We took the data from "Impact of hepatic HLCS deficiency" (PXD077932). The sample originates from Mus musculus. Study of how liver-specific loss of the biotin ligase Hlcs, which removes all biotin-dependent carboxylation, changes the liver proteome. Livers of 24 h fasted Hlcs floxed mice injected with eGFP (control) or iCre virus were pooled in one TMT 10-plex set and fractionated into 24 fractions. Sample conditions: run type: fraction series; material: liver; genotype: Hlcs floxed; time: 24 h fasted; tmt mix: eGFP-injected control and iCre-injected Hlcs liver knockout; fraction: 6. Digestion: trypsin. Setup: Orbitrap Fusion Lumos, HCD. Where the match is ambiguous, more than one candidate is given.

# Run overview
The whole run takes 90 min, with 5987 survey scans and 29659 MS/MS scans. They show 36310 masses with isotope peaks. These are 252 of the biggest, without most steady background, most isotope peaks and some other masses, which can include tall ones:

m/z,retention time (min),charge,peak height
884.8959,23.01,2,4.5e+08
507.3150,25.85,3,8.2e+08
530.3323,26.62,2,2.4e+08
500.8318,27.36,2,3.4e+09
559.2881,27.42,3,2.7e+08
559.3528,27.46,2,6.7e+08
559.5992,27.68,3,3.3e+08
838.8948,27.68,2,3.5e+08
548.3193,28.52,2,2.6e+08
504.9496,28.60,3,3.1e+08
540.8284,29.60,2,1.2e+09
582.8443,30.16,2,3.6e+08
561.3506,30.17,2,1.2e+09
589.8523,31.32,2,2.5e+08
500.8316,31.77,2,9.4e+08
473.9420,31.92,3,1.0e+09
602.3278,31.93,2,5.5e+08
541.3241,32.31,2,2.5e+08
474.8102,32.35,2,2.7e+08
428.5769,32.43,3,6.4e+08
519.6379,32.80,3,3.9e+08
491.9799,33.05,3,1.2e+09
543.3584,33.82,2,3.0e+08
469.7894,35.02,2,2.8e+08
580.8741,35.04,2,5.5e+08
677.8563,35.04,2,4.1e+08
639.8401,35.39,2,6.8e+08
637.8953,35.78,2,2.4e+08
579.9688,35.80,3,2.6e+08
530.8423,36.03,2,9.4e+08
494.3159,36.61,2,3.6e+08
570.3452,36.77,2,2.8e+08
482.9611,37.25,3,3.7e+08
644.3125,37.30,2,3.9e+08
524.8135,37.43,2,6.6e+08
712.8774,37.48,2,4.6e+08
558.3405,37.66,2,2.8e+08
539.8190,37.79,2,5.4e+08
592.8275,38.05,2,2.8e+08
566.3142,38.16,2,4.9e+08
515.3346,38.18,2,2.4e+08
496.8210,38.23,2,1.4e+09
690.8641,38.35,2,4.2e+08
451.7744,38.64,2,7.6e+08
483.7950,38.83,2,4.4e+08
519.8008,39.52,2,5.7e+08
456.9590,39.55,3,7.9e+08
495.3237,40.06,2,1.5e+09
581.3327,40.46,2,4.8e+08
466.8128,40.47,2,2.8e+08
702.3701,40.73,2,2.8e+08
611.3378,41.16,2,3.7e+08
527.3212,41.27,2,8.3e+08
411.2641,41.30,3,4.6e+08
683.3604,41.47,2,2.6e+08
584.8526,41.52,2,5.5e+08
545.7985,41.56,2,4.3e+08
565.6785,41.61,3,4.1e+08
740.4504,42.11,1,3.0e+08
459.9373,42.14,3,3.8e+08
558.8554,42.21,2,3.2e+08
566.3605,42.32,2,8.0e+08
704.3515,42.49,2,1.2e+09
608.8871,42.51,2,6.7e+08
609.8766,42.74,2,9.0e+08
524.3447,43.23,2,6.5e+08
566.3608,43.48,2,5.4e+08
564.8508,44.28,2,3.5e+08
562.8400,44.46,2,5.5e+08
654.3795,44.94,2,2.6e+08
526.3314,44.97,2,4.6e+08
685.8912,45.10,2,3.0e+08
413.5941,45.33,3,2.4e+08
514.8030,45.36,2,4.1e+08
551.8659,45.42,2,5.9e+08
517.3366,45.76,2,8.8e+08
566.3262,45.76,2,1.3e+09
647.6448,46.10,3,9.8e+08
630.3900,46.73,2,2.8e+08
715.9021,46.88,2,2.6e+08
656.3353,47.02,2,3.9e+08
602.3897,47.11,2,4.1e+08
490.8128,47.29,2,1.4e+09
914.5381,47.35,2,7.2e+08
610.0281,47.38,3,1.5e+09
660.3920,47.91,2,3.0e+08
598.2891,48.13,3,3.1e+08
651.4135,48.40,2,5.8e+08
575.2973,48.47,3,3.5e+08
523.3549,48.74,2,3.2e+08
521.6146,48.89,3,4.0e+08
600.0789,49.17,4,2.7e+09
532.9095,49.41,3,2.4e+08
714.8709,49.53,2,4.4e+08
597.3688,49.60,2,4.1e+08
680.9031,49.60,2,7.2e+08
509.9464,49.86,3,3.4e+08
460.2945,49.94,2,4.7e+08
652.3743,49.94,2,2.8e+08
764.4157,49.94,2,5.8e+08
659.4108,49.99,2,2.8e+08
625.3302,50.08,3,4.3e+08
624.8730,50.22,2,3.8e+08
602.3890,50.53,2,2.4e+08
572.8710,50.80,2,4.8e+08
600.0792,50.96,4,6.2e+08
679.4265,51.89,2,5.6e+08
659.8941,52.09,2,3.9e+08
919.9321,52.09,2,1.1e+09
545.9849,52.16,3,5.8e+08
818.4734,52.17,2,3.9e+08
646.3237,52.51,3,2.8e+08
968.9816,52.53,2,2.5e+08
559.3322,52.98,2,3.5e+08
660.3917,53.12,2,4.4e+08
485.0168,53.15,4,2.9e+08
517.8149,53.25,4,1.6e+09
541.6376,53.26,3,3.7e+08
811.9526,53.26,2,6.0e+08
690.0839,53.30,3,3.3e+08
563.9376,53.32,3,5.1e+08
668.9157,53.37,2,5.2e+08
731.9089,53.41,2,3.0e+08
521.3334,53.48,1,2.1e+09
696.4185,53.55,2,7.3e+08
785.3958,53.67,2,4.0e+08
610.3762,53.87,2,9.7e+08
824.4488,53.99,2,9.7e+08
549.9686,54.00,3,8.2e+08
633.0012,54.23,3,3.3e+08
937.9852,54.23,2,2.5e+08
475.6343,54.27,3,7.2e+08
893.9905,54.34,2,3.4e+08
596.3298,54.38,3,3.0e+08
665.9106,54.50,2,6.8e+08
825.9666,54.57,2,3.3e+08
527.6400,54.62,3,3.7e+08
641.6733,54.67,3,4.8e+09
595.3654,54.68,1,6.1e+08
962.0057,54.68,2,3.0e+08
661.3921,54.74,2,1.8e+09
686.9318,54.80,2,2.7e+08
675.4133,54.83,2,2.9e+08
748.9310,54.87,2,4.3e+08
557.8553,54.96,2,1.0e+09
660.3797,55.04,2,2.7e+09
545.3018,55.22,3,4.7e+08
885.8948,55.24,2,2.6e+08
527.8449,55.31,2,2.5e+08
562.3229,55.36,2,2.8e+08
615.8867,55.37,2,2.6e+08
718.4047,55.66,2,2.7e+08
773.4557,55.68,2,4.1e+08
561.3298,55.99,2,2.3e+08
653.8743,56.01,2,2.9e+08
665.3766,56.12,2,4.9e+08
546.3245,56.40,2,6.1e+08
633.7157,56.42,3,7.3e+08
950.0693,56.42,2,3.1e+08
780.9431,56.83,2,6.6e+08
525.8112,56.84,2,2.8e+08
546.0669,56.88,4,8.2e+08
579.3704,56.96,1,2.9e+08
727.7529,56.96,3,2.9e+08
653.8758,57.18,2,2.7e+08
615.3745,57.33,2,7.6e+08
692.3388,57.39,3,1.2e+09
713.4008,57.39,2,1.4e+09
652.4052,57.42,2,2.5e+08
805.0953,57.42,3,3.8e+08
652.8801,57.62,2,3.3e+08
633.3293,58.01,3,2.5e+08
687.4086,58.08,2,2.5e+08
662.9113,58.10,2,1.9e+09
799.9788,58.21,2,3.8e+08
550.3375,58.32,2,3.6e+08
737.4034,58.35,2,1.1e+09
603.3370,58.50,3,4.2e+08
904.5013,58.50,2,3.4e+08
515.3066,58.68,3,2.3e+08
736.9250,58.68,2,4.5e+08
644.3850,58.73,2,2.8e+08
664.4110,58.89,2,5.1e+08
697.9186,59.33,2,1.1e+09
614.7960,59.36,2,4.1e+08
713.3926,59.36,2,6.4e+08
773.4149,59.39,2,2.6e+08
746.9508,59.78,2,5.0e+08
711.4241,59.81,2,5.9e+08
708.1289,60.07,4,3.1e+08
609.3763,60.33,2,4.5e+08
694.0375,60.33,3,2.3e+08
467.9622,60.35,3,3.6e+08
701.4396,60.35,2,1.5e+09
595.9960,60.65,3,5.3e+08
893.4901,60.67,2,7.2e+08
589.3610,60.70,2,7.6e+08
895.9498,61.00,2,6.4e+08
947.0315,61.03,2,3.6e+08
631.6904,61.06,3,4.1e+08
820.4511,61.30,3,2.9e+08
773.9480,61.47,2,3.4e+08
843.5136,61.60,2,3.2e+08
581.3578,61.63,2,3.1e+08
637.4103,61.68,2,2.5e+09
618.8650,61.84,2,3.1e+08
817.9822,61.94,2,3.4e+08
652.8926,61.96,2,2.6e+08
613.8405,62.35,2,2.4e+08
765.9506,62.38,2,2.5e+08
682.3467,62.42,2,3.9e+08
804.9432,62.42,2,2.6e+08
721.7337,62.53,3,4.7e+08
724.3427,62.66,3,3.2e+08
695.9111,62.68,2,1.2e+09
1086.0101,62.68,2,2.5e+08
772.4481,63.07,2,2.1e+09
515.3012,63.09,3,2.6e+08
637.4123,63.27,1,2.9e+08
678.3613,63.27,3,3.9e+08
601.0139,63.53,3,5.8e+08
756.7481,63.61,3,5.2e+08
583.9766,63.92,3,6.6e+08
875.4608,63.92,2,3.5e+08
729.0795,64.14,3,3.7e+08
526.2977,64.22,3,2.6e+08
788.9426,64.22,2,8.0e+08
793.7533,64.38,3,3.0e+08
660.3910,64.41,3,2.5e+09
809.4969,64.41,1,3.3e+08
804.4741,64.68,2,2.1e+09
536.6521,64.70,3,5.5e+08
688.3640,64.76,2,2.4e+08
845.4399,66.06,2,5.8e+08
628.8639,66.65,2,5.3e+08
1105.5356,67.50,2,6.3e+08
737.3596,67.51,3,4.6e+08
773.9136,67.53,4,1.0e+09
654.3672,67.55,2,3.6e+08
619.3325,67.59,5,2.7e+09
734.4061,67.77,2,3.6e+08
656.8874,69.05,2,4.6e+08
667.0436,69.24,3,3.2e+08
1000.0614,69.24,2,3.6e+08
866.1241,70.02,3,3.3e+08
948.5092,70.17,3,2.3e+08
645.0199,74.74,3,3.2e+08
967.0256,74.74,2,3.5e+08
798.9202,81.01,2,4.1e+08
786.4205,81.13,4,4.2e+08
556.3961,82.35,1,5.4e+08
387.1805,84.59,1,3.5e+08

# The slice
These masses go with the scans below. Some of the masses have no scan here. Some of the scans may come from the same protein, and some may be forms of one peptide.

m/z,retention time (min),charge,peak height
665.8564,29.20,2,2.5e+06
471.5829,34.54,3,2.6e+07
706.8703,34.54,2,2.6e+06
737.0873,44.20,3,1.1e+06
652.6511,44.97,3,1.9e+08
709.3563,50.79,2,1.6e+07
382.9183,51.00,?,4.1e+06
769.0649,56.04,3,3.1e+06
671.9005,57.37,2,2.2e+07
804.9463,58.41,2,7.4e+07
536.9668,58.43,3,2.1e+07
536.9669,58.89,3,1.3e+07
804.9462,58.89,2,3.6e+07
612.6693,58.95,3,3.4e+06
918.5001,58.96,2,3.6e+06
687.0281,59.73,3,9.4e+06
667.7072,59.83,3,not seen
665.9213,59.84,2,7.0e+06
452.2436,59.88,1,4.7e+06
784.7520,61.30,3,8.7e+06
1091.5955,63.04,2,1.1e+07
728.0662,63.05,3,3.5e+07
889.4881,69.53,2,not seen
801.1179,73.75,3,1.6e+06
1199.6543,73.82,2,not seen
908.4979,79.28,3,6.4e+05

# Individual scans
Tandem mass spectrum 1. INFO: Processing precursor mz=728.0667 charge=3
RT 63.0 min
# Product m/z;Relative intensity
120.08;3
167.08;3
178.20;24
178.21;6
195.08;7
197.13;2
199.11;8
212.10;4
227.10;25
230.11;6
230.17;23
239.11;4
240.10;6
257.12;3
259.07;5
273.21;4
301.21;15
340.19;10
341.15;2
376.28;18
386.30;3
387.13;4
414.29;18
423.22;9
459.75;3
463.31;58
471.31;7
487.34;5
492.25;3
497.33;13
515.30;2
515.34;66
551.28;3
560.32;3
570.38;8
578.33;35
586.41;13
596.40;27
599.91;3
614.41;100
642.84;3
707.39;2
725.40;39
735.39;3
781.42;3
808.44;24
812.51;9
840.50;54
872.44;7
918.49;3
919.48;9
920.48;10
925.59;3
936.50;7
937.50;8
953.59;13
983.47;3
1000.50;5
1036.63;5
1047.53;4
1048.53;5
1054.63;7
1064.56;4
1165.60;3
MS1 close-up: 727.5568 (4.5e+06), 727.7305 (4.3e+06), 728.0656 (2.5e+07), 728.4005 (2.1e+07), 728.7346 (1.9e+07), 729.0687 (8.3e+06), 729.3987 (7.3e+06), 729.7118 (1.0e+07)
Peak identities: 376.28 y1 +K(+229.16), 463.31 y2 +S, 578.33 y3 +D, 725.40 y4 +F, 872.44 y5 +M(+15.99), 1000.50 y6 +Q, 301.21 b1 +(+229.16)-A, 414.29 b2 +L, 515.34 b3 +T, 614.41 b4 +V, 840.50 b6 +PE, 953.59 b7 +L, 1054.63 b8 +T, 560.32 y3-H2O, 707.39 y4-H2O, 808.44 y5-CH4SO, 936.50 y6-CH4SO, 983.47 y6-NH3, 1064.56 y7-CH4SO, 1165.60 y8-CH4SO, 497.33 b3-H2O, 596.40 b4-H2O, 1036.63 b8-H2O, 273.21 a1, 386.30 a2, 487.34 a3, 586.41 a4, 812.51 a6, 925.59 a7, 197.13 int(VP), 199.11 int(PE-CO), 212.10 int(TQ-H2O), 227.10 int(PE), 230.11 int(TQ), 257.12 int(QQ), 340.19 int(PEL), 120.08 imm. F, 230.17 cleaved tag, 937.50 y6-CH4SO 13C
Peptide call: (+229.16)-ALTVPELTQQM(+15.99)FDSK(+229.16)
Estimated probability: 99%
From: Tubulin beta-2A chain (Tubb2a, Q7TMM9) (or a close relative)

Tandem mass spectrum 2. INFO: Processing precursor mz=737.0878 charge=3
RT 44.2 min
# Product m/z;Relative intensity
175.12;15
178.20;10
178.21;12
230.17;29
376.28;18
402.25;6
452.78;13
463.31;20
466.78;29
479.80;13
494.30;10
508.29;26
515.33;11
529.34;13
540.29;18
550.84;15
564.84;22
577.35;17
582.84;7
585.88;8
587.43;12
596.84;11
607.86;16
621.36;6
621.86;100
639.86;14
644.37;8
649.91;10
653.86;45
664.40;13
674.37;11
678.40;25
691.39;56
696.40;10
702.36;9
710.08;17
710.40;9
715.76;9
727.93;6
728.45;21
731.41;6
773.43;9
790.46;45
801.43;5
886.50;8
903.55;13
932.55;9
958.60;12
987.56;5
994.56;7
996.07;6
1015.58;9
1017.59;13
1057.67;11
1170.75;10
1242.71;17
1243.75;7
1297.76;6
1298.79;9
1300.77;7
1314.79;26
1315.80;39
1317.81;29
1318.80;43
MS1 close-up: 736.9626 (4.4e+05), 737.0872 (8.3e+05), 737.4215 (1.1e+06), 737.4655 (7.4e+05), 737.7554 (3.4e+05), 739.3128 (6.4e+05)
Peak identities: 376.28 y1 +K(+229.16), 463.31 y2 +S, 577.35 y3 +N, 691.39 y4 +N, 790.46 y5 +V, 903.55 y6 +I, 1017.59 y7 +N, 587.43 b1 +(+229.16)-K(+229.16), 402.25 b3^2 +SE, 932.55 b4 +E, 466.78 b4^2, 540.29 b5^2 +M(+15.99), 596.84 b6^2 +L, 653.86 b7^2 +N, 710.40 b8^2 +I, 674.37 y4-NH3, 773.43 y5-NH3, 1015.58 b5-CH4SO, 1242.71 b7-CH4SO, 715.76 precursor-CH4SO^3, 731.41 precursor-NH3^3, 230.17 cleaved tag
Peptide call: (+229.16)-K(+229.16)SEEM(+15.99)LNIVNNSK(+229.16)
Estimated probability: 99%
From: Cytochrome P450 1A2 (Cyp1a2, P00186)
Looks chimeric with: (+229.16)-K(+229.16)IEEVIQR/2 at m/z 736.96, with 175.12 y1, 515.33 y4, 644.37 y5, 886.50 y7, 958.60 b4, 1057.67 b5, 1170.75 b6

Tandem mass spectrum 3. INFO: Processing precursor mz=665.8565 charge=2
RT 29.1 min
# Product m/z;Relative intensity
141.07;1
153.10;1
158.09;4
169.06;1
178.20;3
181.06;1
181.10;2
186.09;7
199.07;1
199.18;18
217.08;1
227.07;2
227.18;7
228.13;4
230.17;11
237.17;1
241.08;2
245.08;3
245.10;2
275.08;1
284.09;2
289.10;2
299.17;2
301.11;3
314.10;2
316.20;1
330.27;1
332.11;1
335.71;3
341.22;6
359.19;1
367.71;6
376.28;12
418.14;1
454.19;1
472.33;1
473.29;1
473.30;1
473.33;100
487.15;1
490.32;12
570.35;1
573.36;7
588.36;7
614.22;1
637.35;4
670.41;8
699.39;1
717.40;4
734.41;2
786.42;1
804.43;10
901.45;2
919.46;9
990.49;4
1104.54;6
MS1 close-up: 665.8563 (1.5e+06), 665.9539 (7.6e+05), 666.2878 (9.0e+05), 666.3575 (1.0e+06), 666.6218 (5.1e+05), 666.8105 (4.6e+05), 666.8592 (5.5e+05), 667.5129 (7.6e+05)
Peak identities: 376.28 y1 +K(+229.16), 473.33 y2 +P, 588.36 y3 +D, 717.40 y4 +E, 804.43 y5 +S, 919.46 y6 +D, 990.49 y7 +A, 1104.54 y8 +N, 227.18 b2 +II, 341.22 b3 +N, 570.35 y3-H2O, 699.39 y4-H2O, 786.42 y5-H2O, 901.45 y6-H2O, 199.18 a2, 158.09 int(NA-CO), 186.09 int(NA), 199.07 int(SE-H2O), 217.08 int(SE), 227.07 int(ED-H2O), 228.13 int(IN), 245.08 int(ED), 299.17 int(INA), 301.11 int(NAD), 314.10 int(DSE-H2O), 332.11 int(DSE), 230.17 cleaved tag
Peptide call: IINADSEDPK(+229.16)
Estimated probability: 99%
From: 26S proteasome regulatory subunit 7 (Psmc2, P46471)

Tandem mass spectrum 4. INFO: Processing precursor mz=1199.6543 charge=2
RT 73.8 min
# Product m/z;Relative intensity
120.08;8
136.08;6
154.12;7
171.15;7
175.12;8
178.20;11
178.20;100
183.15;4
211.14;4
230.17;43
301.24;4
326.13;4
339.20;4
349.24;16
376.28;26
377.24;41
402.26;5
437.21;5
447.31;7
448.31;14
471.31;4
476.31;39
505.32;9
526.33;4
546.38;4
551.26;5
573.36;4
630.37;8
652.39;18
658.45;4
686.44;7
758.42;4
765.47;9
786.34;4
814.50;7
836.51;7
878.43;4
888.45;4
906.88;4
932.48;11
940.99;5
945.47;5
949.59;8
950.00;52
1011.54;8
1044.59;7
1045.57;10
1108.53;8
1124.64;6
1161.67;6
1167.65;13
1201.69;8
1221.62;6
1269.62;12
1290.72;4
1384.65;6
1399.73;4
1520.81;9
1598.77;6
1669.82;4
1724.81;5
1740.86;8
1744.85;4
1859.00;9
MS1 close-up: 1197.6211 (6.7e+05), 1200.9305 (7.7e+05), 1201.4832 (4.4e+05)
Peak identities: 376.28 y1 +K(+229.16), 505.32 y2 +E, 652.39 y3 +F, 765.47 y4 +I, 836.51 y5 +A, 949.59 y6 +L, 1011.54 y15^2, 377.24 b1 +(+229.16)-F, 476.31 b2 +V, 573.36 b3 +P, 686.44 b4 +I, 814.50 b5 +Q, 1044.59 b7 +TE, 1161.67 y8-CH4SO, 1290.72 y9-CH4SO, 1520.81 y11-CH4SO, 1859.00 y14-CH4SO, 349.24 a1, 448.31 a2, 658.45 a4, 1167.65 precursor-CH4SO^2, 339.20 int(PIQ), 120.08 imm. F, 230.17 cleaved tag
Peptide call: (+229.16)-FVPIQTEEM(+15.99)ELAIFEK(+229.16)
Estimated probability: 99%
From: Band 4.1-like protein 5 (Epb41l5, Q8BGS1)

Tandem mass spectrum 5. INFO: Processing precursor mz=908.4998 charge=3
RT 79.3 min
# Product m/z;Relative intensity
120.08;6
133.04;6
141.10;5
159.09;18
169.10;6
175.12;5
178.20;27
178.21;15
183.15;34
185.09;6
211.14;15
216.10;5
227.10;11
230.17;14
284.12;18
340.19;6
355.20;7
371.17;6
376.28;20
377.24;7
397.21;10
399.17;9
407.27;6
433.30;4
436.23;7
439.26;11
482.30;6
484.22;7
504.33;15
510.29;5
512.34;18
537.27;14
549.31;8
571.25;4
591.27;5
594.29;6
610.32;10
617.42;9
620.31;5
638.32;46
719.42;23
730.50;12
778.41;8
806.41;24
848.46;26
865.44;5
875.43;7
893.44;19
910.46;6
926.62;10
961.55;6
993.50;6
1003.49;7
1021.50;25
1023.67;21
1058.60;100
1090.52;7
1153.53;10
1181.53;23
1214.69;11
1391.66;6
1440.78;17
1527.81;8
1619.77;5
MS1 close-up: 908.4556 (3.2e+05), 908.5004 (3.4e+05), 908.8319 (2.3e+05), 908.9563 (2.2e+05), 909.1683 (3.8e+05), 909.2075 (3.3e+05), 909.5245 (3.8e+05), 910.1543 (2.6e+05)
Peak identities: 376.28 y1 +K(+229.16), 504.33 y2 +Q, 617.42 y3 +I, 730.50 y4 +L, 926.62 y6 +PV, 1023.67 y7 +P, 512.34 y7^2, 185.09 b2-H2O, 159.09 imm. W, 230.17 cleaved tag
Peptide call: TTSEVWLIDGLSPWDPPVLIQK(+229.16)
Estimated probability: 90%
From: Prolyl endopeptidase-like (Prepl, Q8C167)

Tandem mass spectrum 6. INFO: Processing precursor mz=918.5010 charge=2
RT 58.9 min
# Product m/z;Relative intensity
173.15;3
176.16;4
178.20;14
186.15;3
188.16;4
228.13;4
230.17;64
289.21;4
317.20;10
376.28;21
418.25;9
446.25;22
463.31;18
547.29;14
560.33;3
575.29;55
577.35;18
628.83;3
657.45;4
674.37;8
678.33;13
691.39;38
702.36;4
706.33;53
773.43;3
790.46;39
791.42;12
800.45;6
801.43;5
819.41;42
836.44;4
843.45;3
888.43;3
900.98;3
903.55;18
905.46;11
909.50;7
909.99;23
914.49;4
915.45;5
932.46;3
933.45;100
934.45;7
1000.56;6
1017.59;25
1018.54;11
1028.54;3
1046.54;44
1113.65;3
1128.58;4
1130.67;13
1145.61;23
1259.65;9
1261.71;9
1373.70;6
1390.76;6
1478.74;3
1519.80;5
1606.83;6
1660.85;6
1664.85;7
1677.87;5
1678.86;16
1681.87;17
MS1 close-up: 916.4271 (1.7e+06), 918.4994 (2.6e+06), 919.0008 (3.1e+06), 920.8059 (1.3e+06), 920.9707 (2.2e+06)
Against scan 2, this peptide measures about 373.25 Da lighter. Shared peaks include that scan's y1, y2, y3, y4, y5, y6 and y7.
Peak identities: 376.28 y1 +K(+229.16), 463.31 y2 +S, 577.35 y3 +N, 691.39 y4 +N, 790.46 y5 +V, 903.55 y6 +I, 1017.59 y7 +N, 1130.67 y8 +L, 1261.71 y9 +M, 1390.76 y10 +E, 1519.80 y11 +E, 317.20 b1 +(+229.16)-S, 446.25 b2 +E, 575.29 b3 +E, 706.33 b4 +M, 819.41 b5 +L, 933.45 b6 +N, 1046.54 b7 +I, 1145.61 b8 +V, 1259.65 b9 +N, 1373.70 b10 +N, 560.33 y3-NH3, 674.37 y4-NH3, 773.43 y5-NH3, 1000.56 y7-NH3, 1113.65 y8-NH3, 915.45 b6-H2O, 1128.58 b8-NH3, 289.21 a1, 418.25 a2, 547.29 a3, 678.33 a4, 791.42 a5, 905.46 a6, 1018.54 a7, 909.50 precursor-H2O^2, 909.99 precursor-NH3^2, 228.13 int(LN), 230.17 cleaved tag
Peptide call: (+229.16)-SEEMLNIVNNSK(+229.16)
Estimated probability: 99%
From: Cytochrome P450 1A2 (Cyp1a2, P00186)

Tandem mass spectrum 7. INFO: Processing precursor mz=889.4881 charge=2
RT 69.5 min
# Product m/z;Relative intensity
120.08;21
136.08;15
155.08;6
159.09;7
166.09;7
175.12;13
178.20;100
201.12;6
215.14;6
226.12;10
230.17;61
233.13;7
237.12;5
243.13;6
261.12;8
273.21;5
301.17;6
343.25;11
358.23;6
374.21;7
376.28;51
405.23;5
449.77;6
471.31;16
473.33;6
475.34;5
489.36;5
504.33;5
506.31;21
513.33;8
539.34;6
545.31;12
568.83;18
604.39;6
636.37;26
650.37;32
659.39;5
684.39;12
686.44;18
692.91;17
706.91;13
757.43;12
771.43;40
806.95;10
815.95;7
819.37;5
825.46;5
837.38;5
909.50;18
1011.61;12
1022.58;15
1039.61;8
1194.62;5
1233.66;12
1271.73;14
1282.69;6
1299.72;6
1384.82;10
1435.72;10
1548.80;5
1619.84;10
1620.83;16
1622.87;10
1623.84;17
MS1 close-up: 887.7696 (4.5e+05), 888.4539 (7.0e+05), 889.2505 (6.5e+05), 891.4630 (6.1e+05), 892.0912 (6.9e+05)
Peak identities: 166.09 y1 +F, 237.12 y2 +A, 1233.66 y10, 1435.72 y12 +SD, 343.25 b1 +(+229.16)-L, 545.31 b3 +SD, 1039.61 b7, 568.83 b8^2 +P, 1299.72 b9 +Y, 650.37 b9^2, 706.91 b10^2 +L, 771.43 b11^2 +E, 806.95 b12^2 +A, 684.39 b4-NH3, 909.50 b6-NH3, 1022.58 b7-NH3, 1282.69 b9-NH3, 1011.61 a7, 1271.73 a9, 374.21 int(LPY), 120.08 imm. F, 136.08 imm. Y, 230.17 cleaved tag
Peptide call: (+229.16)-LSDRPQLPYLEAF
Estimated probability: 99%
From: Cytochrome P450 1A2 (Cyp1a2, P00186) (or a close relative)

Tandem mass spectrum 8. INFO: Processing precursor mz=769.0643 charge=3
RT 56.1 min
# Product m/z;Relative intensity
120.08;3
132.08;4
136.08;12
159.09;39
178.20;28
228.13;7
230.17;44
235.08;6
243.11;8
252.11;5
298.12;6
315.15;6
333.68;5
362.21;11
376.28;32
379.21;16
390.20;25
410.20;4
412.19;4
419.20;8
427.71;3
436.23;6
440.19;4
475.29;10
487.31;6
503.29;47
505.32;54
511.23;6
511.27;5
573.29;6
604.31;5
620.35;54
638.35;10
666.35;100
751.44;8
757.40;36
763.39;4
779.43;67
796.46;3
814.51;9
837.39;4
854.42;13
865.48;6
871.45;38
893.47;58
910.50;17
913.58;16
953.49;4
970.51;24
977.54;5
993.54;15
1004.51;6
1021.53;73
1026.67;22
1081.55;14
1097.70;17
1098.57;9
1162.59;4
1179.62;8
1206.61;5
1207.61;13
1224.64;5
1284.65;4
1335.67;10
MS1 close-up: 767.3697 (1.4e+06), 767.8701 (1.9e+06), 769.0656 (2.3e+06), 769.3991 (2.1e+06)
Peak identities: 376.28 y1 +K(+229.16), 505.32 y2 +E, 620.35 y3 +D, 757.40 y4 +H, 379.21 y4^2, 871.45 y5 +N, 436.23 y5^2, 970.51 y6 +V, 1098.57 y7 +Q, 1284.65 y8 +W, 390.20 b1 +(+229.16)-C(+57.02), 503.29 b2 +I, 666.35 b3 +Y, 779.43 b4 +I, 893.47 b5 +N, 1021.53 b6 +Q, 1207.61 b7 +W, 1335.67 b8 +Q, 487.31 y2-H2O, 854.42 y5-NH3, 427.71 y5-NH3^2, 953.49 y6-NH3, 1081.55 y7-NH3, 1004.51 b6-NH3, 362.21 a1, 475.29 a2, 638.35 a3, 751.44 a4, 865.48 a5, 993.54 a6, 1179.62 a7, 763.39 precursor-NH3^3, 228.13 int(IN), 243.11 int(NQ), 252.11 int(NH), 315.15 int(QW), 136.08 imm. Y, 159.09 imm. W, 230.17 cleaved tag
Peptide call: (+229.16)-C(+57.02)IYINQWQVNHDEK(+229.16)
Estimated probability: 99%
From: Cytochrome P450 1A2 (Cyp1a2, P00186)

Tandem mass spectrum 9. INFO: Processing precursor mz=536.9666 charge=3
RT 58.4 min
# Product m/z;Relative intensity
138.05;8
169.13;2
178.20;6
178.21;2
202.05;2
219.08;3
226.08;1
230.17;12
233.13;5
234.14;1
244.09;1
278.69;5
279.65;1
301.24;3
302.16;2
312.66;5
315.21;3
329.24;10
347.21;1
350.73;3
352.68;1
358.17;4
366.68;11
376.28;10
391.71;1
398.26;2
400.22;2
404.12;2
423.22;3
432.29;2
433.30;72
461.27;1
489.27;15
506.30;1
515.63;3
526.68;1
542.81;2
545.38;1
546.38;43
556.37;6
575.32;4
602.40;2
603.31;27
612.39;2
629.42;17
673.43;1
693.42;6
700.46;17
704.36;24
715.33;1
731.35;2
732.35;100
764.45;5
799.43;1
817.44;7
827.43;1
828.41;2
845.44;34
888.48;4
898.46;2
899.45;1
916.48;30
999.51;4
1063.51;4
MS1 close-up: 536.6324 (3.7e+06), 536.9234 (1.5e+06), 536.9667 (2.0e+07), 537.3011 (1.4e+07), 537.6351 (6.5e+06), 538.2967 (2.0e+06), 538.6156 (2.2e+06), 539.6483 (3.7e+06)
Peak identities: 376.28 y1 +K(+229.16), 433.30 y2 +G, 546.38 y3 +L, 693.42 y4 +M(+15.99), 347.21 y4^2, 764.45 y5 +A, 329.24 b1 +(+229.16)-V, 489.27 b2 +C(+57.02), 603.31 b3 +N, 732.35 b4 +E, 845.44 b5 +L, 916.48 b6 +A, 1063.51 b7 +M(+15.99), 629.42 y4-CH4SO, 315.21 y4-CH4SO^2, 700.46 y5-CH4SO, 715.33 b4-NH3, 827.43 b5-H2O, 828.41 b5-NH3, 898.46 b6-H2O, 899.45 b6-NH3, 999.51 b7-CH4SO, 301.24 a1, 461.27 a2, 575.32 a3, 704.36 a4, 817.44 a5, 888.48 a6, 515.63 precursor-CH4SO^3, 219.08 int(AM(+15.99)), 226.08 int(NE-H2O), 244.09 int(NE), 404.12 int(C(+57.02)NE), 230.17 cleaved tag
Peptide call: (+229.16)-VC(+57.02)NELAM(+15.99)LGK(+229.16)
Estimated probability: 99%
From: Vitamin D-binding protein (Gc, P21614)

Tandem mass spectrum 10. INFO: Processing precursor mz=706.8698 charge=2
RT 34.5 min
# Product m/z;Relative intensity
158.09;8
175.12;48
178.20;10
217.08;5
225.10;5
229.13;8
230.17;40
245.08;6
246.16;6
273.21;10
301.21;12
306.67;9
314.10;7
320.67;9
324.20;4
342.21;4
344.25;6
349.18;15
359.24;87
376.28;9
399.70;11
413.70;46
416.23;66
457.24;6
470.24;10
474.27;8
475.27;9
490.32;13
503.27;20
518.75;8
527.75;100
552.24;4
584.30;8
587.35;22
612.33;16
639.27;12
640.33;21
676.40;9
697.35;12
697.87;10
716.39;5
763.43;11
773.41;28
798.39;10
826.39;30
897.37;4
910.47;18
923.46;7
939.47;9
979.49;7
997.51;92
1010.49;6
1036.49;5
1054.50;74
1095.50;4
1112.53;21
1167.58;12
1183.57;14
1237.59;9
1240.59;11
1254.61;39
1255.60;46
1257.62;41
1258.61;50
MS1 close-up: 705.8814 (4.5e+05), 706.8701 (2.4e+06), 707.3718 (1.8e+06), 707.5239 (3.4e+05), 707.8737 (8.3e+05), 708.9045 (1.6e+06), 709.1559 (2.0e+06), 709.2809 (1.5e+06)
Peak identities: 175.12 y1 +R, 246.16 y2 +A, 359.24 y3 +L, 474.27 y4 +D, 587.35 y5 +L, 716.39 y6 +E, 773.41 y7 +G, 910.47 y8 +H, 997.51 y9 +S, 1112.53 y10 +D, 301.21 b1 +(+229.16)-A, 416.23 b2 +D, 503.27 b3 +S, 640.33 b4 +H, 697.35 b5 +G, 349.18 b5^2, 826.39 b6 +E, 413.70 b6^2, 939.47 b7 +L, 470.24 b7^2, 1054.50 b8 +D, 527.75 b8^2, 1167.58 b9 +L, 584.30 b9^2, 158.09 y1-NH3, 229.13 y2-NH3, 342.21 y3-NH3, 457.24 y4-NH3, 979.49 y9-H2O, 1095.50 y10-NH3, 1036.49 b8-H2O, 518.75 b8-H2O^2, 273.21 a1, 475.27 a3, 612.33 a4, 798.39 a6, 697.87 precursor-H2O^2, 225.10 int(SH), 230.17 cleaved tag
Peptide call: (+229.16)-ADSHGELDLAR
Estimated probability: 99%
From: Acyl-coenzyme A thioesterase 1 (Acot1, O55137) (or a close relative)

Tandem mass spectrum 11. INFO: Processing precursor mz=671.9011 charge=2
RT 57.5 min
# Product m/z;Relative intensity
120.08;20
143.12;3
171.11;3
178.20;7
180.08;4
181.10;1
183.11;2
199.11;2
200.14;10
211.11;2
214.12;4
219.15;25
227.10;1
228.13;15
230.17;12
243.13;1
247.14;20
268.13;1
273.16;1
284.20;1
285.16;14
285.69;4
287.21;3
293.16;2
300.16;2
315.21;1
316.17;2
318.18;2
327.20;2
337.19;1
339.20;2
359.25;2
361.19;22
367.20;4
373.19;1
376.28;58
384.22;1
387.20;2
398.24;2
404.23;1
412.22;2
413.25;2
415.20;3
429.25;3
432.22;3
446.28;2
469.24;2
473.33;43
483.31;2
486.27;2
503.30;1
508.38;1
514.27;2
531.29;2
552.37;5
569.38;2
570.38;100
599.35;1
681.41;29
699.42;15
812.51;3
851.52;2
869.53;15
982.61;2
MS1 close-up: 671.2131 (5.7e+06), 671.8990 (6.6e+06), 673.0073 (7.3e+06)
Peak identities: 376.28 y1 +K(+229.16), 473.33 y2 +P, 570.38 y3 +P, 699.42 y4 +E, 812.51 y5 +I, 869.53 y6 +G, 982.61 y7 +L, 247.14 b2 +FV, 361.19 b3 +N, 531.29 b5 +LG, 359.25 y1-NH3, 552.37 y3-H2O, 681.41 y4-H2O, 398.24 y5-NH3^2, 851.52 y6-H2O, 514.27 b5-NH3, 219.15 a2, 503.30 a5, 143.12 int(LG-CO), 171.11 int(LG), 199.11 int(EP-CO), 200.14 int(NL-CO), 214.12 int(VN), 227.10 int(EP), 228.13 int(NL), 243.13 int(IE), 284.20 int(LGI), 285.16 int(NLG), 300.16 int(GIE), 327.20 int(VNL), 384.22 int(VNLG), 120.08 imm. F, 230.17 cleaved tag
Peptide call: FVNLGIEPPK(+229.16)
Estimated probability: 99%
From: 26S proteasome regulatory subunit 7 (Psmc2, P46471)

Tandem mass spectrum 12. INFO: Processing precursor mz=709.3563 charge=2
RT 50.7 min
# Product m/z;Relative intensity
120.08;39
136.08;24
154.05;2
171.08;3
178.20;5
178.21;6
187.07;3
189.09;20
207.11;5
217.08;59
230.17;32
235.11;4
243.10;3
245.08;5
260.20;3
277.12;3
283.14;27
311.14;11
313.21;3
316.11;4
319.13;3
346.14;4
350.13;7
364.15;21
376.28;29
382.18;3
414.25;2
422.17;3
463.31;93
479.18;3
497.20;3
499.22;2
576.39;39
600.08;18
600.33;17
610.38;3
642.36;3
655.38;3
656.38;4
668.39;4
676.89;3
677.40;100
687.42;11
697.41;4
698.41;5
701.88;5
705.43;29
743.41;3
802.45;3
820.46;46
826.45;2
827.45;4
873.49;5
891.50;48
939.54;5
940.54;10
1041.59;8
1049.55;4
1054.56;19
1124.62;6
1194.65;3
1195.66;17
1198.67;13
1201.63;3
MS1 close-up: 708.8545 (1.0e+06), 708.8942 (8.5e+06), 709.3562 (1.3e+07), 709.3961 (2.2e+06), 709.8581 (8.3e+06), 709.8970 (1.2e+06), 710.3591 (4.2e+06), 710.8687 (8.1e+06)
Peak identities: 376.28 y1 +K(+229.16), 463.31 y2 +S, 576.39 y3 +I, 705.43 y4 +E, 820.46 y5 +D, 891.50 y6 +A, 1054.56 y7 +Y, 1201.63 y8 +F, 217.08 b2 +SE, 364.15 b3 +F, 687.42 y4-H2O, 802.45 y5-H2O, 873.49 y6-H2O, 346.14 b3-H2O, 189.09 a2, 187.07 int(AD), 207.11 int(YA-CO), 235.11 int(YA), 245.08 int(DE), 277.12 int(EF), 283.14 int(FY-CO), 311.14 int(FY), 316.11 int(ADE), 350.13 int(YAD), 382.18 int(FYA), 479.18 int(YADE), 497.20 int(FYAD), 120.08 imm. F, 136.08 imm. Y, 230.17 cleaved tag
Peptide call: SEFYADEISK(+229.16)
Estimated probability: 99%
From: Acyl-coenzyme A thioesterase 1 (Acot1, O55137) (or a close relative)

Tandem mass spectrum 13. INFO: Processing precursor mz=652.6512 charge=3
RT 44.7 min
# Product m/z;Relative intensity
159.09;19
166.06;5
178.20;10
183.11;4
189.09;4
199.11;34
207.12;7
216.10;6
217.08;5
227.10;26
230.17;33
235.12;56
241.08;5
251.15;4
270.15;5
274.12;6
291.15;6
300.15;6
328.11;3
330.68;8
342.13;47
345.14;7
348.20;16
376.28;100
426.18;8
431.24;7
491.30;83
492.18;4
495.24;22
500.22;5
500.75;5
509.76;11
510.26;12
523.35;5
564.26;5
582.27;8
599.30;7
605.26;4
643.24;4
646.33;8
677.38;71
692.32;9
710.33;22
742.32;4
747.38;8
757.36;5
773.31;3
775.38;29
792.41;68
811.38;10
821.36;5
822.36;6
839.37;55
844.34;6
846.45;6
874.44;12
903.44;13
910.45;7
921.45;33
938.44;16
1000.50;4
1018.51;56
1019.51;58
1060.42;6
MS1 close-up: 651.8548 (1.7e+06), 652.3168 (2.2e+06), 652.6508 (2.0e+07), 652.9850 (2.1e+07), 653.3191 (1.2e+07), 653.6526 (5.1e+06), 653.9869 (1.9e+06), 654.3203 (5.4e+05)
Peak identities: no ion series assigned
Peptide call: no reliable match

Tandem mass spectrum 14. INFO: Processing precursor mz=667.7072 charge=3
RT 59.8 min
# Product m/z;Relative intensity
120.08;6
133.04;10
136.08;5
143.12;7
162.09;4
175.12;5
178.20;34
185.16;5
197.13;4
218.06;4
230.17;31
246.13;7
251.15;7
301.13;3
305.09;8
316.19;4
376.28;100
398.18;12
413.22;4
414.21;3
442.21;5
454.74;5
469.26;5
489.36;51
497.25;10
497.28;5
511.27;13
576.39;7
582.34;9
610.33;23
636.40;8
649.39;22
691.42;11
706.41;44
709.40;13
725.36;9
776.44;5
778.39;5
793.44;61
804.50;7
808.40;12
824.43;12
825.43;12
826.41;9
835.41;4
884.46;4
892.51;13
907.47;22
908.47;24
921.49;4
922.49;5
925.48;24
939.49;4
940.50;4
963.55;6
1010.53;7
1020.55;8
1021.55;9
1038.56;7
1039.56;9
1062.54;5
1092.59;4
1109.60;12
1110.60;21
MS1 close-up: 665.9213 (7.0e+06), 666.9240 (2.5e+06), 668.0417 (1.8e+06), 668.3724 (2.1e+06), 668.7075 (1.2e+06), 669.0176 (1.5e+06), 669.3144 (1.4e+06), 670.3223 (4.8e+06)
Peak identities: 376.28 y1 +K(+229.16), 489.36 y2 +L, 649.39 y3 +C(+57.02), 706.41 y4 +G, 793.44 y5 +S, 892.51 y6 +V, 963.55 y7 +A, 197.13 b2 +VP, 497.25 b4 +YH, 610.33 b5 +L, 709.40 b6 +V, 824.43 b7 +D, 925.48 b8 +T, 1038.56 b9 +I, 1109.60 b10 +A, 907.47 b8-H2O, 1020.55 b9-H2O, 469.26 a4, 582.34 a5, 218.06 int(GC(+57.02)), 251.15 int(HL), 301.13 int(YH), 305.09 int(SGC(+57.02)), 398.18 int(PYH), 414.21 int(YHL), 511.27 int(PYHL), 725.36 int(PYHLVD), 133.04 imm. C(cam), 136.08 imm. Y, 230.17 cleaved tag, 825.43 b7 13C, 908.47 b8-H2O 13C, 1021.55 b9-H2O 13C
Peptide call: VPYHLVDTIAVSGC(+57.02)LK(+229.16)
Estimated probability: 99%
From: Galectin-9 (Lgals9, O08573)

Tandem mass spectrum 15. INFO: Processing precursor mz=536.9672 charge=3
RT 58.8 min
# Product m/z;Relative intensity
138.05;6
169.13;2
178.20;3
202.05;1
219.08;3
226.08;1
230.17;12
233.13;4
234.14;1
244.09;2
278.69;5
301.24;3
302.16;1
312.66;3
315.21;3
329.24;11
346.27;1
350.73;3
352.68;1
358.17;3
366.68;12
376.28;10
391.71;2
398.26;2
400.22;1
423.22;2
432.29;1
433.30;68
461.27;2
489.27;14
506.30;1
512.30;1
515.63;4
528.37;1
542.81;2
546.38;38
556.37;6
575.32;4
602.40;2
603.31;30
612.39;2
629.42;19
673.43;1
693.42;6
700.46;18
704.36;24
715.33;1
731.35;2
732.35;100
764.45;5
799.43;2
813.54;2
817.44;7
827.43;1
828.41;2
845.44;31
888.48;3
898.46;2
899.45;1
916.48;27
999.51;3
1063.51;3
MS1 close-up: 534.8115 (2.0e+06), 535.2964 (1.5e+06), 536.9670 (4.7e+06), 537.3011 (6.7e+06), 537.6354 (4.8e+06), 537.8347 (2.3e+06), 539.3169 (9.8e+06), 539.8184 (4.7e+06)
The same precursor as scan 9 and at about the same time. Shared peaks include scan 9's b5, b6, b7, y1, y2, y3, y4 and y5.
Peak identities: 376.28 y1 +K(+229.16), 433.30 y2 +G, 546.38 y3 +L, 693.42 y4 +M(+15.99), 764.45 y5 +A, 329.24 b1 +(+229.16)-V, 489.27 b2 +C(+57.02), 603.31 b3 +N, 732.35 b4 +E, 845.44 b5 +L, 916.48 b6 +A, 1063.51 b7 +M(+15.99), 528.37 y3-H2O, 629.42 y4-CH4SO, 700.46 y5-CH4SO, 813.54 y6-CH4SO, 715.33 b4-NH3, 827.43 b5-H2O, 828.41 b5-NH3, 898.46 b6-H2O, 899.45 b6-NH3, 999.51 b7-CH4SO, 301.24 a1, 461.27 a2, 575.32 a3, 704.36 a4, 817.44 a5, 888.48 a6, 515.63 precursor-CH4SO^3, 219.08 int(AM(+15.99)), 226.08 int(NE-H2O), 244.09 int(NE), 230.17 cleaved tag
Peptide call: (+229.16)-VC(+57.02)NELAM(+15.99)LGK(+229.16)
Estimated probability: 99%
From: Vitamin D-binding protein (Gc, P21614)

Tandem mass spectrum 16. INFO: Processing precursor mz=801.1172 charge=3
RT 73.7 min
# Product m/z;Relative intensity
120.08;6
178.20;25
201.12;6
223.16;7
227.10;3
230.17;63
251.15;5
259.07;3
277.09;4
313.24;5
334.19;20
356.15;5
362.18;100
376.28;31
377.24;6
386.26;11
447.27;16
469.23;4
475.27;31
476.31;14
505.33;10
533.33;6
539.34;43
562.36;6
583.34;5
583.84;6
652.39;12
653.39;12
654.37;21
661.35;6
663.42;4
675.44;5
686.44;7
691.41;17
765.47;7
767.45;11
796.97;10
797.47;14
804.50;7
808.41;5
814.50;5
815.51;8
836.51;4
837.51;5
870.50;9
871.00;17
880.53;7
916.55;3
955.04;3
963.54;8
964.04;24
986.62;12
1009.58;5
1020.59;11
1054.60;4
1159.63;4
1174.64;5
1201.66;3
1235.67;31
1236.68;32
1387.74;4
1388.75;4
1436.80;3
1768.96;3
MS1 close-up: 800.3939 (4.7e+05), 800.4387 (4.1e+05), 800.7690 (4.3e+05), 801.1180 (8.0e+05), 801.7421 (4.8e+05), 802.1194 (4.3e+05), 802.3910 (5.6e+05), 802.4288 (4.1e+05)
Peak identities: 376.28 y1 +K(+229.16), 652.39 y3 +FE, 765.47 y4 +I, 836.51 y5 +A, 377.24 b1 +(+229.16)-F, 476.31 b2 +V, 686.44 b4 +PI, 814.50 b5 +Q, 797.47 b5-NH3, 120.08 imm. F, 230.17 cleaved tag, 653.39 y3 13C, 815.51 b5 13C, 837.51 y5 13C
Peptide call: (+229.16)-FVPIQTEEM(+15.99)ELAIFEK(+229.16) selected as M+3
Estimated probability: 80%
Other contenders: anything else (confidence 20%)
From: Band 4.1-like protein 5 (Epb41l5, Q8BGS1), if the peptide is right

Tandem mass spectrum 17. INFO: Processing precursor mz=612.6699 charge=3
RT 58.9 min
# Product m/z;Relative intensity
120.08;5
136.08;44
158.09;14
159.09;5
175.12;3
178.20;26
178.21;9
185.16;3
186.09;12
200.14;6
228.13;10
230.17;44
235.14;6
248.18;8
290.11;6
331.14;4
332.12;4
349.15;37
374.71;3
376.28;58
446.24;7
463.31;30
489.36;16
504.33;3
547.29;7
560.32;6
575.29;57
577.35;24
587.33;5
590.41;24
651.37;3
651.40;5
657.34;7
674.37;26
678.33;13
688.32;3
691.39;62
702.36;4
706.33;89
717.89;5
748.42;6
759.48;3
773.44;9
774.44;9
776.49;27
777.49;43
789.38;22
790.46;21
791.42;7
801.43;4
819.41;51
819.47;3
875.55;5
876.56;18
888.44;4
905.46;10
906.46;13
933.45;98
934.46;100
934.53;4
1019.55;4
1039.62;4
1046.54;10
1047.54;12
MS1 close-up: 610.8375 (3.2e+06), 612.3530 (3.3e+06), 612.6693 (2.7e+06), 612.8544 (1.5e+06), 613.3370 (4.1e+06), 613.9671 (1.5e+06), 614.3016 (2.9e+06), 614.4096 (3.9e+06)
Same neutral mass as scan 6, in a different charge state and at about the same time. Shared peaks include that scan's b5, b6, b7, y1, y2, y3, y4 and y5.
Peak identities: 376.28 y1 +K(+229.16), 463.31 y2 +S, 577.35 y3 +N, 691.39 y4 +N, 790.46 y5 +V, 446.24 b2 +(+229.16)-SE, 575.29 b3 +E, 706.33 b4 +M, 819.41 b5 +L, 933.45 b6 +N, 1046.54 b7 +I, 560.32 y3-NH3, 674.37 y4-NH3, 773.44 y5-NH3, 688.32 b4-H2O, 547.29 a3, 678.33 a4, 791.42 a5, 905.46 a6, 200.14 int(LN-CO), 228.13 int(LN), 230.17 cleaved tag, 934.46 b6 13C, 1047.54 b7 13C
Peptide call: (+229.16)-SEEMLNIVNNSK(+229.16)
Estimated probability: 99%
From: Cytochrome P450 1A2 (Cyp1a2, P00186)

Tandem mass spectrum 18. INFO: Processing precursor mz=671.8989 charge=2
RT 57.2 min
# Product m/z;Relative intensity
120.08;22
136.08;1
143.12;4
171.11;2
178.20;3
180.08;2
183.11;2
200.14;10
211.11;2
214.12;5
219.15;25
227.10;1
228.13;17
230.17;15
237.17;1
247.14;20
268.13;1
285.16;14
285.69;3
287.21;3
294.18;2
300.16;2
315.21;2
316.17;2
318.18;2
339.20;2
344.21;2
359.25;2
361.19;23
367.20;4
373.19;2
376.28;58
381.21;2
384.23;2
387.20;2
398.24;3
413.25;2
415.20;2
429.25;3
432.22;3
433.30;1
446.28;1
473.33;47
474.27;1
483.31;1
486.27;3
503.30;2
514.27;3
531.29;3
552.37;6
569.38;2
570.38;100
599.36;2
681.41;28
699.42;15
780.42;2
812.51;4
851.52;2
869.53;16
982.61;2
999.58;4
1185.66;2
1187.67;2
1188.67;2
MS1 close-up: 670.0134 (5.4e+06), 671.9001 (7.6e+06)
The same precursor as scan 11 and at about the same time. Shared peaks include scan 11's b5, y1, y2, y3, y4, y5, y6 and y7.
Peak identities: 376.28 y1 +K(+229.16), 473.33 y2 +P, 570.38 y3 +P, 699.42 y4 +E, 812.51 y5 +I, 869.53 y6 +G, 982.61 y7 +L, 247.14 b2 +FV, 361.19 b3 +N, 474.27 b4 +L, 531.29 b5 +G, 359.25 y1-NH3, 552.37 y3-H2O, 681.41 y4-H2O, 398.24 y5-NH3^2, 851.52 y6-H2O, 514.27 b5-NH3, 219.15 a2, 446.28 a4, 503.30 a5, 143.12 int(LG-CO), 171.11 int(LG), 200.14 int(NL-CO), 214.12 int(VN), 227.10 int(EP), 228.13 int(NL), 285.16 int(NLG), 300.16 int(GIE), 384.23 int(VNLG), 120.08 imm. F, 230.17 cleaved tag
Peptide call: FVNLGIEPPK(+229.16)
Estimated probability: 99%
From: 26S proteasome regulatory subunit 7 (Psmc2, P46471)

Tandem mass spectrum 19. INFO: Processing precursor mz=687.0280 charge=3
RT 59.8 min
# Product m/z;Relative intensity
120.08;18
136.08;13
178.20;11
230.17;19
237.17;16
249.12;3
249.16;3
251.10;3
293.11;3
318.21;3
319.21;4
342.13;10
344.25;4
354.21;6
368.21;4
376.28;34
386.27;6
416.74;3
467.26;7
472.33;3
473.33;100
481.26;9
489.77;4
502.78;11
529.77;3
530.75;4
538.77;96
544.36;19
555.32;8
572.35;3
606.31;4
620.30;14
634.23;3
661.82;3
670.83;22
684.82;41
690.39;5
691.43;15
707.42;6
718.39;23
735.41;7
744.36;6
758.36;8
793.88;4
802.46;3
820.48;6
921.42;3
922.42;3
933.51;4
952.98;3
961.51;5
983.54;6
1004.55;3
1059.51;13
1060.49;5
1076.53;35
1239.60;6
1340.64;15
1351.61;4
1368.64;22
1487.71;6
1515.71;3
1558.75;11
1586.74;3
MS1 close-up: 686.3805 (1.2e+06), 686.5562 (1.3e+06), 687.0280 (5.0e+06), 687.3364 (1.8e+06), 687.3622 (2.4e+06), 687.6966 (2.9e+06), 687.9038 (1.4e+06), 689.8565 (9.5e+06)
Peak identities: 376.28 y1 +K(+229.16), 473.33 y2 +P, 237.17 y2^2, 544.36 y3 +A, 691.43 y4 +F, 820.48 y5 +E, 983.54 y6 +Y, 1487.71 y10, 744.36 y10^2, 386.27 b1 +(+229.16)-R, 572.35 b2 +W, 735.41 b3 +Y, 368.21 b3^2, 416.74 b4^2 +P, 961.51 b5 +E, 481.26 b5^2, 1076.53 b6 +D, 538.77 b6^2, 1239.60 b7 +Y, 620.30 b7^2, 1368.64 b8 +E, 684.82 b8^2, 1515.71 b9 +F, 758.36 b9^2, 1586.74 b10 +A, 793.88 b10^2, 802.46 y5-H2O, 555.32 b2-NH3, 718.39 b3-NH3, 1059.51 b6-NH3, 529.77 b6-H2O^2, 1351.61 b8-NH3, 707.42 a3, 933.51 a5, 1340.64 a8, 1558.75 a10, 293.11 int(YE), 342.13 int(PED), 634.23 int(PEDYE), 120.08 imm. F, 136.08 imm. Y, 230.17 cleaved tag
Peptide call: (+229.16)-RWYPEDYEFAPK(+229.16)
Estimated probability: 99%
From: Oligoribonuclease, mitochondrial (Rexo2, Q9D8S4)

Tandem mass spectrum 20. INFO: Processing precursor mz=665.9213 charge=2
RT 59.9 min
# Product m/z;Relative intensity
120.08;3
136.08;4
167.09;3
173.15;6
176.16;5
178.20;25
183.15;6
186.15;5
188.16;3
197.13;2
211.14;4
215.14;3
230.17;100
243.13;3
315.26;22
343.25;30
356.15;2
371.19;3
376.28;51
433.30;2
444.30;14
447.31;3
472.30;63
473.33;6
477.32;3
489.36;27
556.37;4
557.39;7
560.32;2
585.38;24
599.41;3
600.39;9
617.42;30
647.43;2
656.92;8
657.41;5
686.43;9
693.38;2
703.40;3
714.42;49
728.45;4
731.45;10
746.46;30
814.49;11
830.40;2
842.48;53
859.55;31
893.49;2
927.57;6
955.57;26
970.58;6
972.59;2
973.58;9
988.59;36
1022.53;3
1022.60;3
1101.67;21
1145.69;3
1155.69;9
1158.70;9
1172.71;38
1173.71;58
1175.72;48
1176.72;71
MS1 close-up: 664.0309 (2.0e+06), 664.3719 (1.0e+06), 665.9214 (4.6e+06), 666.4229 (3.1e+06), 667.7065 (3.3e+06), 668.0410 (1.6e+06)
Peak identities: 376.28 y1 +K(+229.16), 489.36 y2 +L, 617.42 y3 +Q, 746.46 y4 +E, 859.55 y5 +L, 988.59 y6 +E, 343.25 b1 +(+229.16)-L, 472.30 b2 +E, 585.38 b3 +L, 714.42 b4 +E, 842.48 b5 +Q, 955.57 b6 +L, 599.41 y3-H2O, 600.39 y3-NH3, 728.45 y4-H2O, 970.58 y6-H2O, 315.26 a1, 444.30 a2, 557.39 a3, 686.43 a4, 814.49 a5, 927.57 a6, 656.92 precursor-H2O^2, 657.41 precursor-NH3^2, 215.14 int(EL-CO), 243.13 int(EL), 371.19 int(LEQ), 230.17 cleaved tag
Peptide call: (+229.16)-LELEQLK(+229.16)
Estimated probability: 99%
From: Protein FAM114A2 (Fam114a2, Q8VE88)

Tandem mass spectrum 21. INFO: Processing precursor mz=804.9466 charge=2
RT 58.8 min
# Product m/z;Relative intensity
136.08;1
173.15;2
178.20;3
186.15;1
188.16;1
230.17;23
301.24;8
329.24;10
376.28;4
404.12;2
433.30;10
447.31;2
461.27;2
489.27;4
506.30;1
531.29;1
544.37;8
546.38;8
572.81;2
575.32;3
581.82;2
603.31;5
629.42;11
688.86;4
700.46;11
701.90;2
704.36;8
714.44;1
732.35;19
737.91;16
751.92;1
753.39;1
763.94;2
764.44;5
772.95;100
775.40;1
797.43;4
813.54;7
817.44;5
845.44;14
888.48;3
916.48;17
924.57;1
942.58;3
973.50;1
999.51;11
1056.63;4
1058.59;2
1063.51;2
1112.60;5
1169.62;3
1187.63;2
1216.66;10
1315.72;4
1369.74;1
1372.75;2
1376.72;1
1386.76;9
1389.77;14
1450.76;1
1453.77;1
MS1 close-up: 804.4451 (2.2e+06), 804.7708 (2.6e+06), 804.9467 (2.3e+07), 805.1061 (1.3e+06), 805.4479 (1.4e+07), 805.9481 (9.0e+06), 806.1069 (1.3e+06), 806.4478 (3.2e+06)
Same neutral mass as scan 9, in a different charge state and at about the same time. Shared peaks include scan 9's b3, b4, b5, b6, b7, y1, y2 and y3.
Peak identities: 376.28 y1 +K(+229.16), 433.30 y2 +G, 546.38 y3 +L, 329.24 b1 +(+229.16)-V, 489.27 b2 +C(+57.02), 603.31 b3 +N, 732.35 b4 +E, 845.44 b5 +L, 916.48 b6 +A, 1063.51 b7 +M(+15.99), 629.42 y4-CH4SO, 700.46 y5-CH4SO, 813.54 y6-CH4SO, 942.58 y7-CH4SO, 1056.63 y8-CH4SO, 1216.66 y9-CH4SO, 999.51 b7-CH4SO, 1112.60 b8-CH4SO, 1169.62 b9-CH4SO, 301.24 a1, 461.27 a2, 575.32 a3, 704.36 a4, 817.44 a5, 888.48 a6, 772.95 precursor-CH4SO^2, 404.12 int(C(+57.02)NE), 230.17 cleaved tag
Peptide call: (+229.16)-VC(+57.02)NELAM(+15.99)LGK(+229.16)
Estimated probability: 99%
From: Vitamin D-binding protein (Gc, P21614)

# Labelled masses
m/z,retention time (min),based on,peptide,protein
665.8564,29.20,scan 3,IINADSEDPK(+229.16),Psmc2
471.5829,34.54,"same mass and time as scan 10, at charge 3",(+229.16)-ADSHGELDLAR,Acot1 (or a close relative)
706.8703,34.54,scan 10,(+229.16)-ADSHGELDLAR,Acot1 (or a close relative)
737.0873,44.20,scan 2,(+229.16)-K(+229.16)SEEM(+15.99)LNIVNNSK(+229.16),Cyp1a2
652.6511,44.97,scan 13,unknown,-
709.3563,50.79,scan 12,SEFYADEISK(+229.16),Acot1 (or a close relative)
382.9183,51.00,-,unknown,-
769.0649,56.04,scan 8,(+229.16)-C(+57.02)IYINQWQVNHDEK(+229.16),Cyp1a2
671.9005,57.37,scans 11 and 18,FVNLGIEPPK(+229.16),Psmc2
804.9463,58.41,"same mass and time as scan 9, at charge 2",(+229.16)-VC(+57.02)NELAM(+15.99)LGK(+229.16),Gc
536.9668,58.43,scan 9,(+229.16)-VC(+57.02)NELAM(+15.99)LGK(+229.16),Gc
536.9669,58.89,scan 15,(+229.16)-VC(+57.02)NELAM(+15.99)LGK(+229.16),Gc
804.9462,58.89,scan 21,(+229.16)-VC(+57.02)NELAM(+15.99)LGK(+229.16),Gc
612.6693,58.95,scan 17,(+229.16)-SEEMLNIVNNSK(+229.16),Cyp1a2
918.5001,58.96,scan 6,(+229.16)-SEEMLNIVNNSK(+229.16),Cyp1a2
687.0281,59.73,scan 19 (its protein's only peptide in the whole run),(+229.16)-RWYPEDYEFAPK(+229.16),Rexo2 (rests on one peptide)
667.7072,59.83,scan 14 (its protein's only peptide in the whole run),VPYHLVDTIAVSGC(+57.02)LK(+229.16),Lgals9 (rests on one peptide)
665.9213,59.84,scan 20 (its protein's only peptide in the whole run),(+229.16)-LELEQLK(+229.16),Fam114a2 (rests on one peptide)
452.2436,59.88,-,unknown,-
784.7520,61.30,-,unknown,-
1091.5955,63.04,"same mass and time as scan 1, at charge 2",(+229.16)-ALTVPELTQQM(+15.99)FDSK(+229.16),Tubb2a (or a close relative)
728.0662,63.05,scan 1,(+229.16)-ALTVPELTQQM(+15.99)FDSK(+229.16),Tubb2a (or a close relative)
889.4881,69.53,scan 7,(+229.16)-LSDRPQLPYLEAF,Cyp1a2 (or a close relative)
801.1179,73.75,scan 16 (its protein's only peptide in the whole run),(+229.16)-FVPIQTEEM(+15.99)ELAIFEK(+229.16) selected as M+3 (uncertain),"Epb41l5, if the peptide is right (rests on one peptide)"
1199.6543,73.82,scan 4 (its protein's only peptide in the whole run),(+229.16)-FVPIQTEEM(+15.99)ELAIFEK(+229.16),Epb41l5 (rests on one peptide)
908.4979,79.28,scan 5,TTSEVWLIDGLSPWDPPVLIQK(+229.16),Prepl

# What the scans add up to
- Scans 2, 6, 7, 8 and 17: 4 peptides of Cytochrome P450 1A2 (Cyp1a2, P00186). These scans cover residues 211-223, 357-369 and 404-417 of its 513 residues. 1 of the peptides could also come from a close relative.
- Scans 3, 11 and 18: 2 peptides of 26S proteasome regulatory subunit 7 (Psmc2, P46471). These scans cover residues 101-110 and 201-210 of its 433 residues.
- Scans 10 and 12: 2 peptides of Acyl-coenzyme A thioesterase 1 (Acot1, O55137). These scans cover residues 54-64 and 329-338 of its 419 residues. Each could also come from a close relative.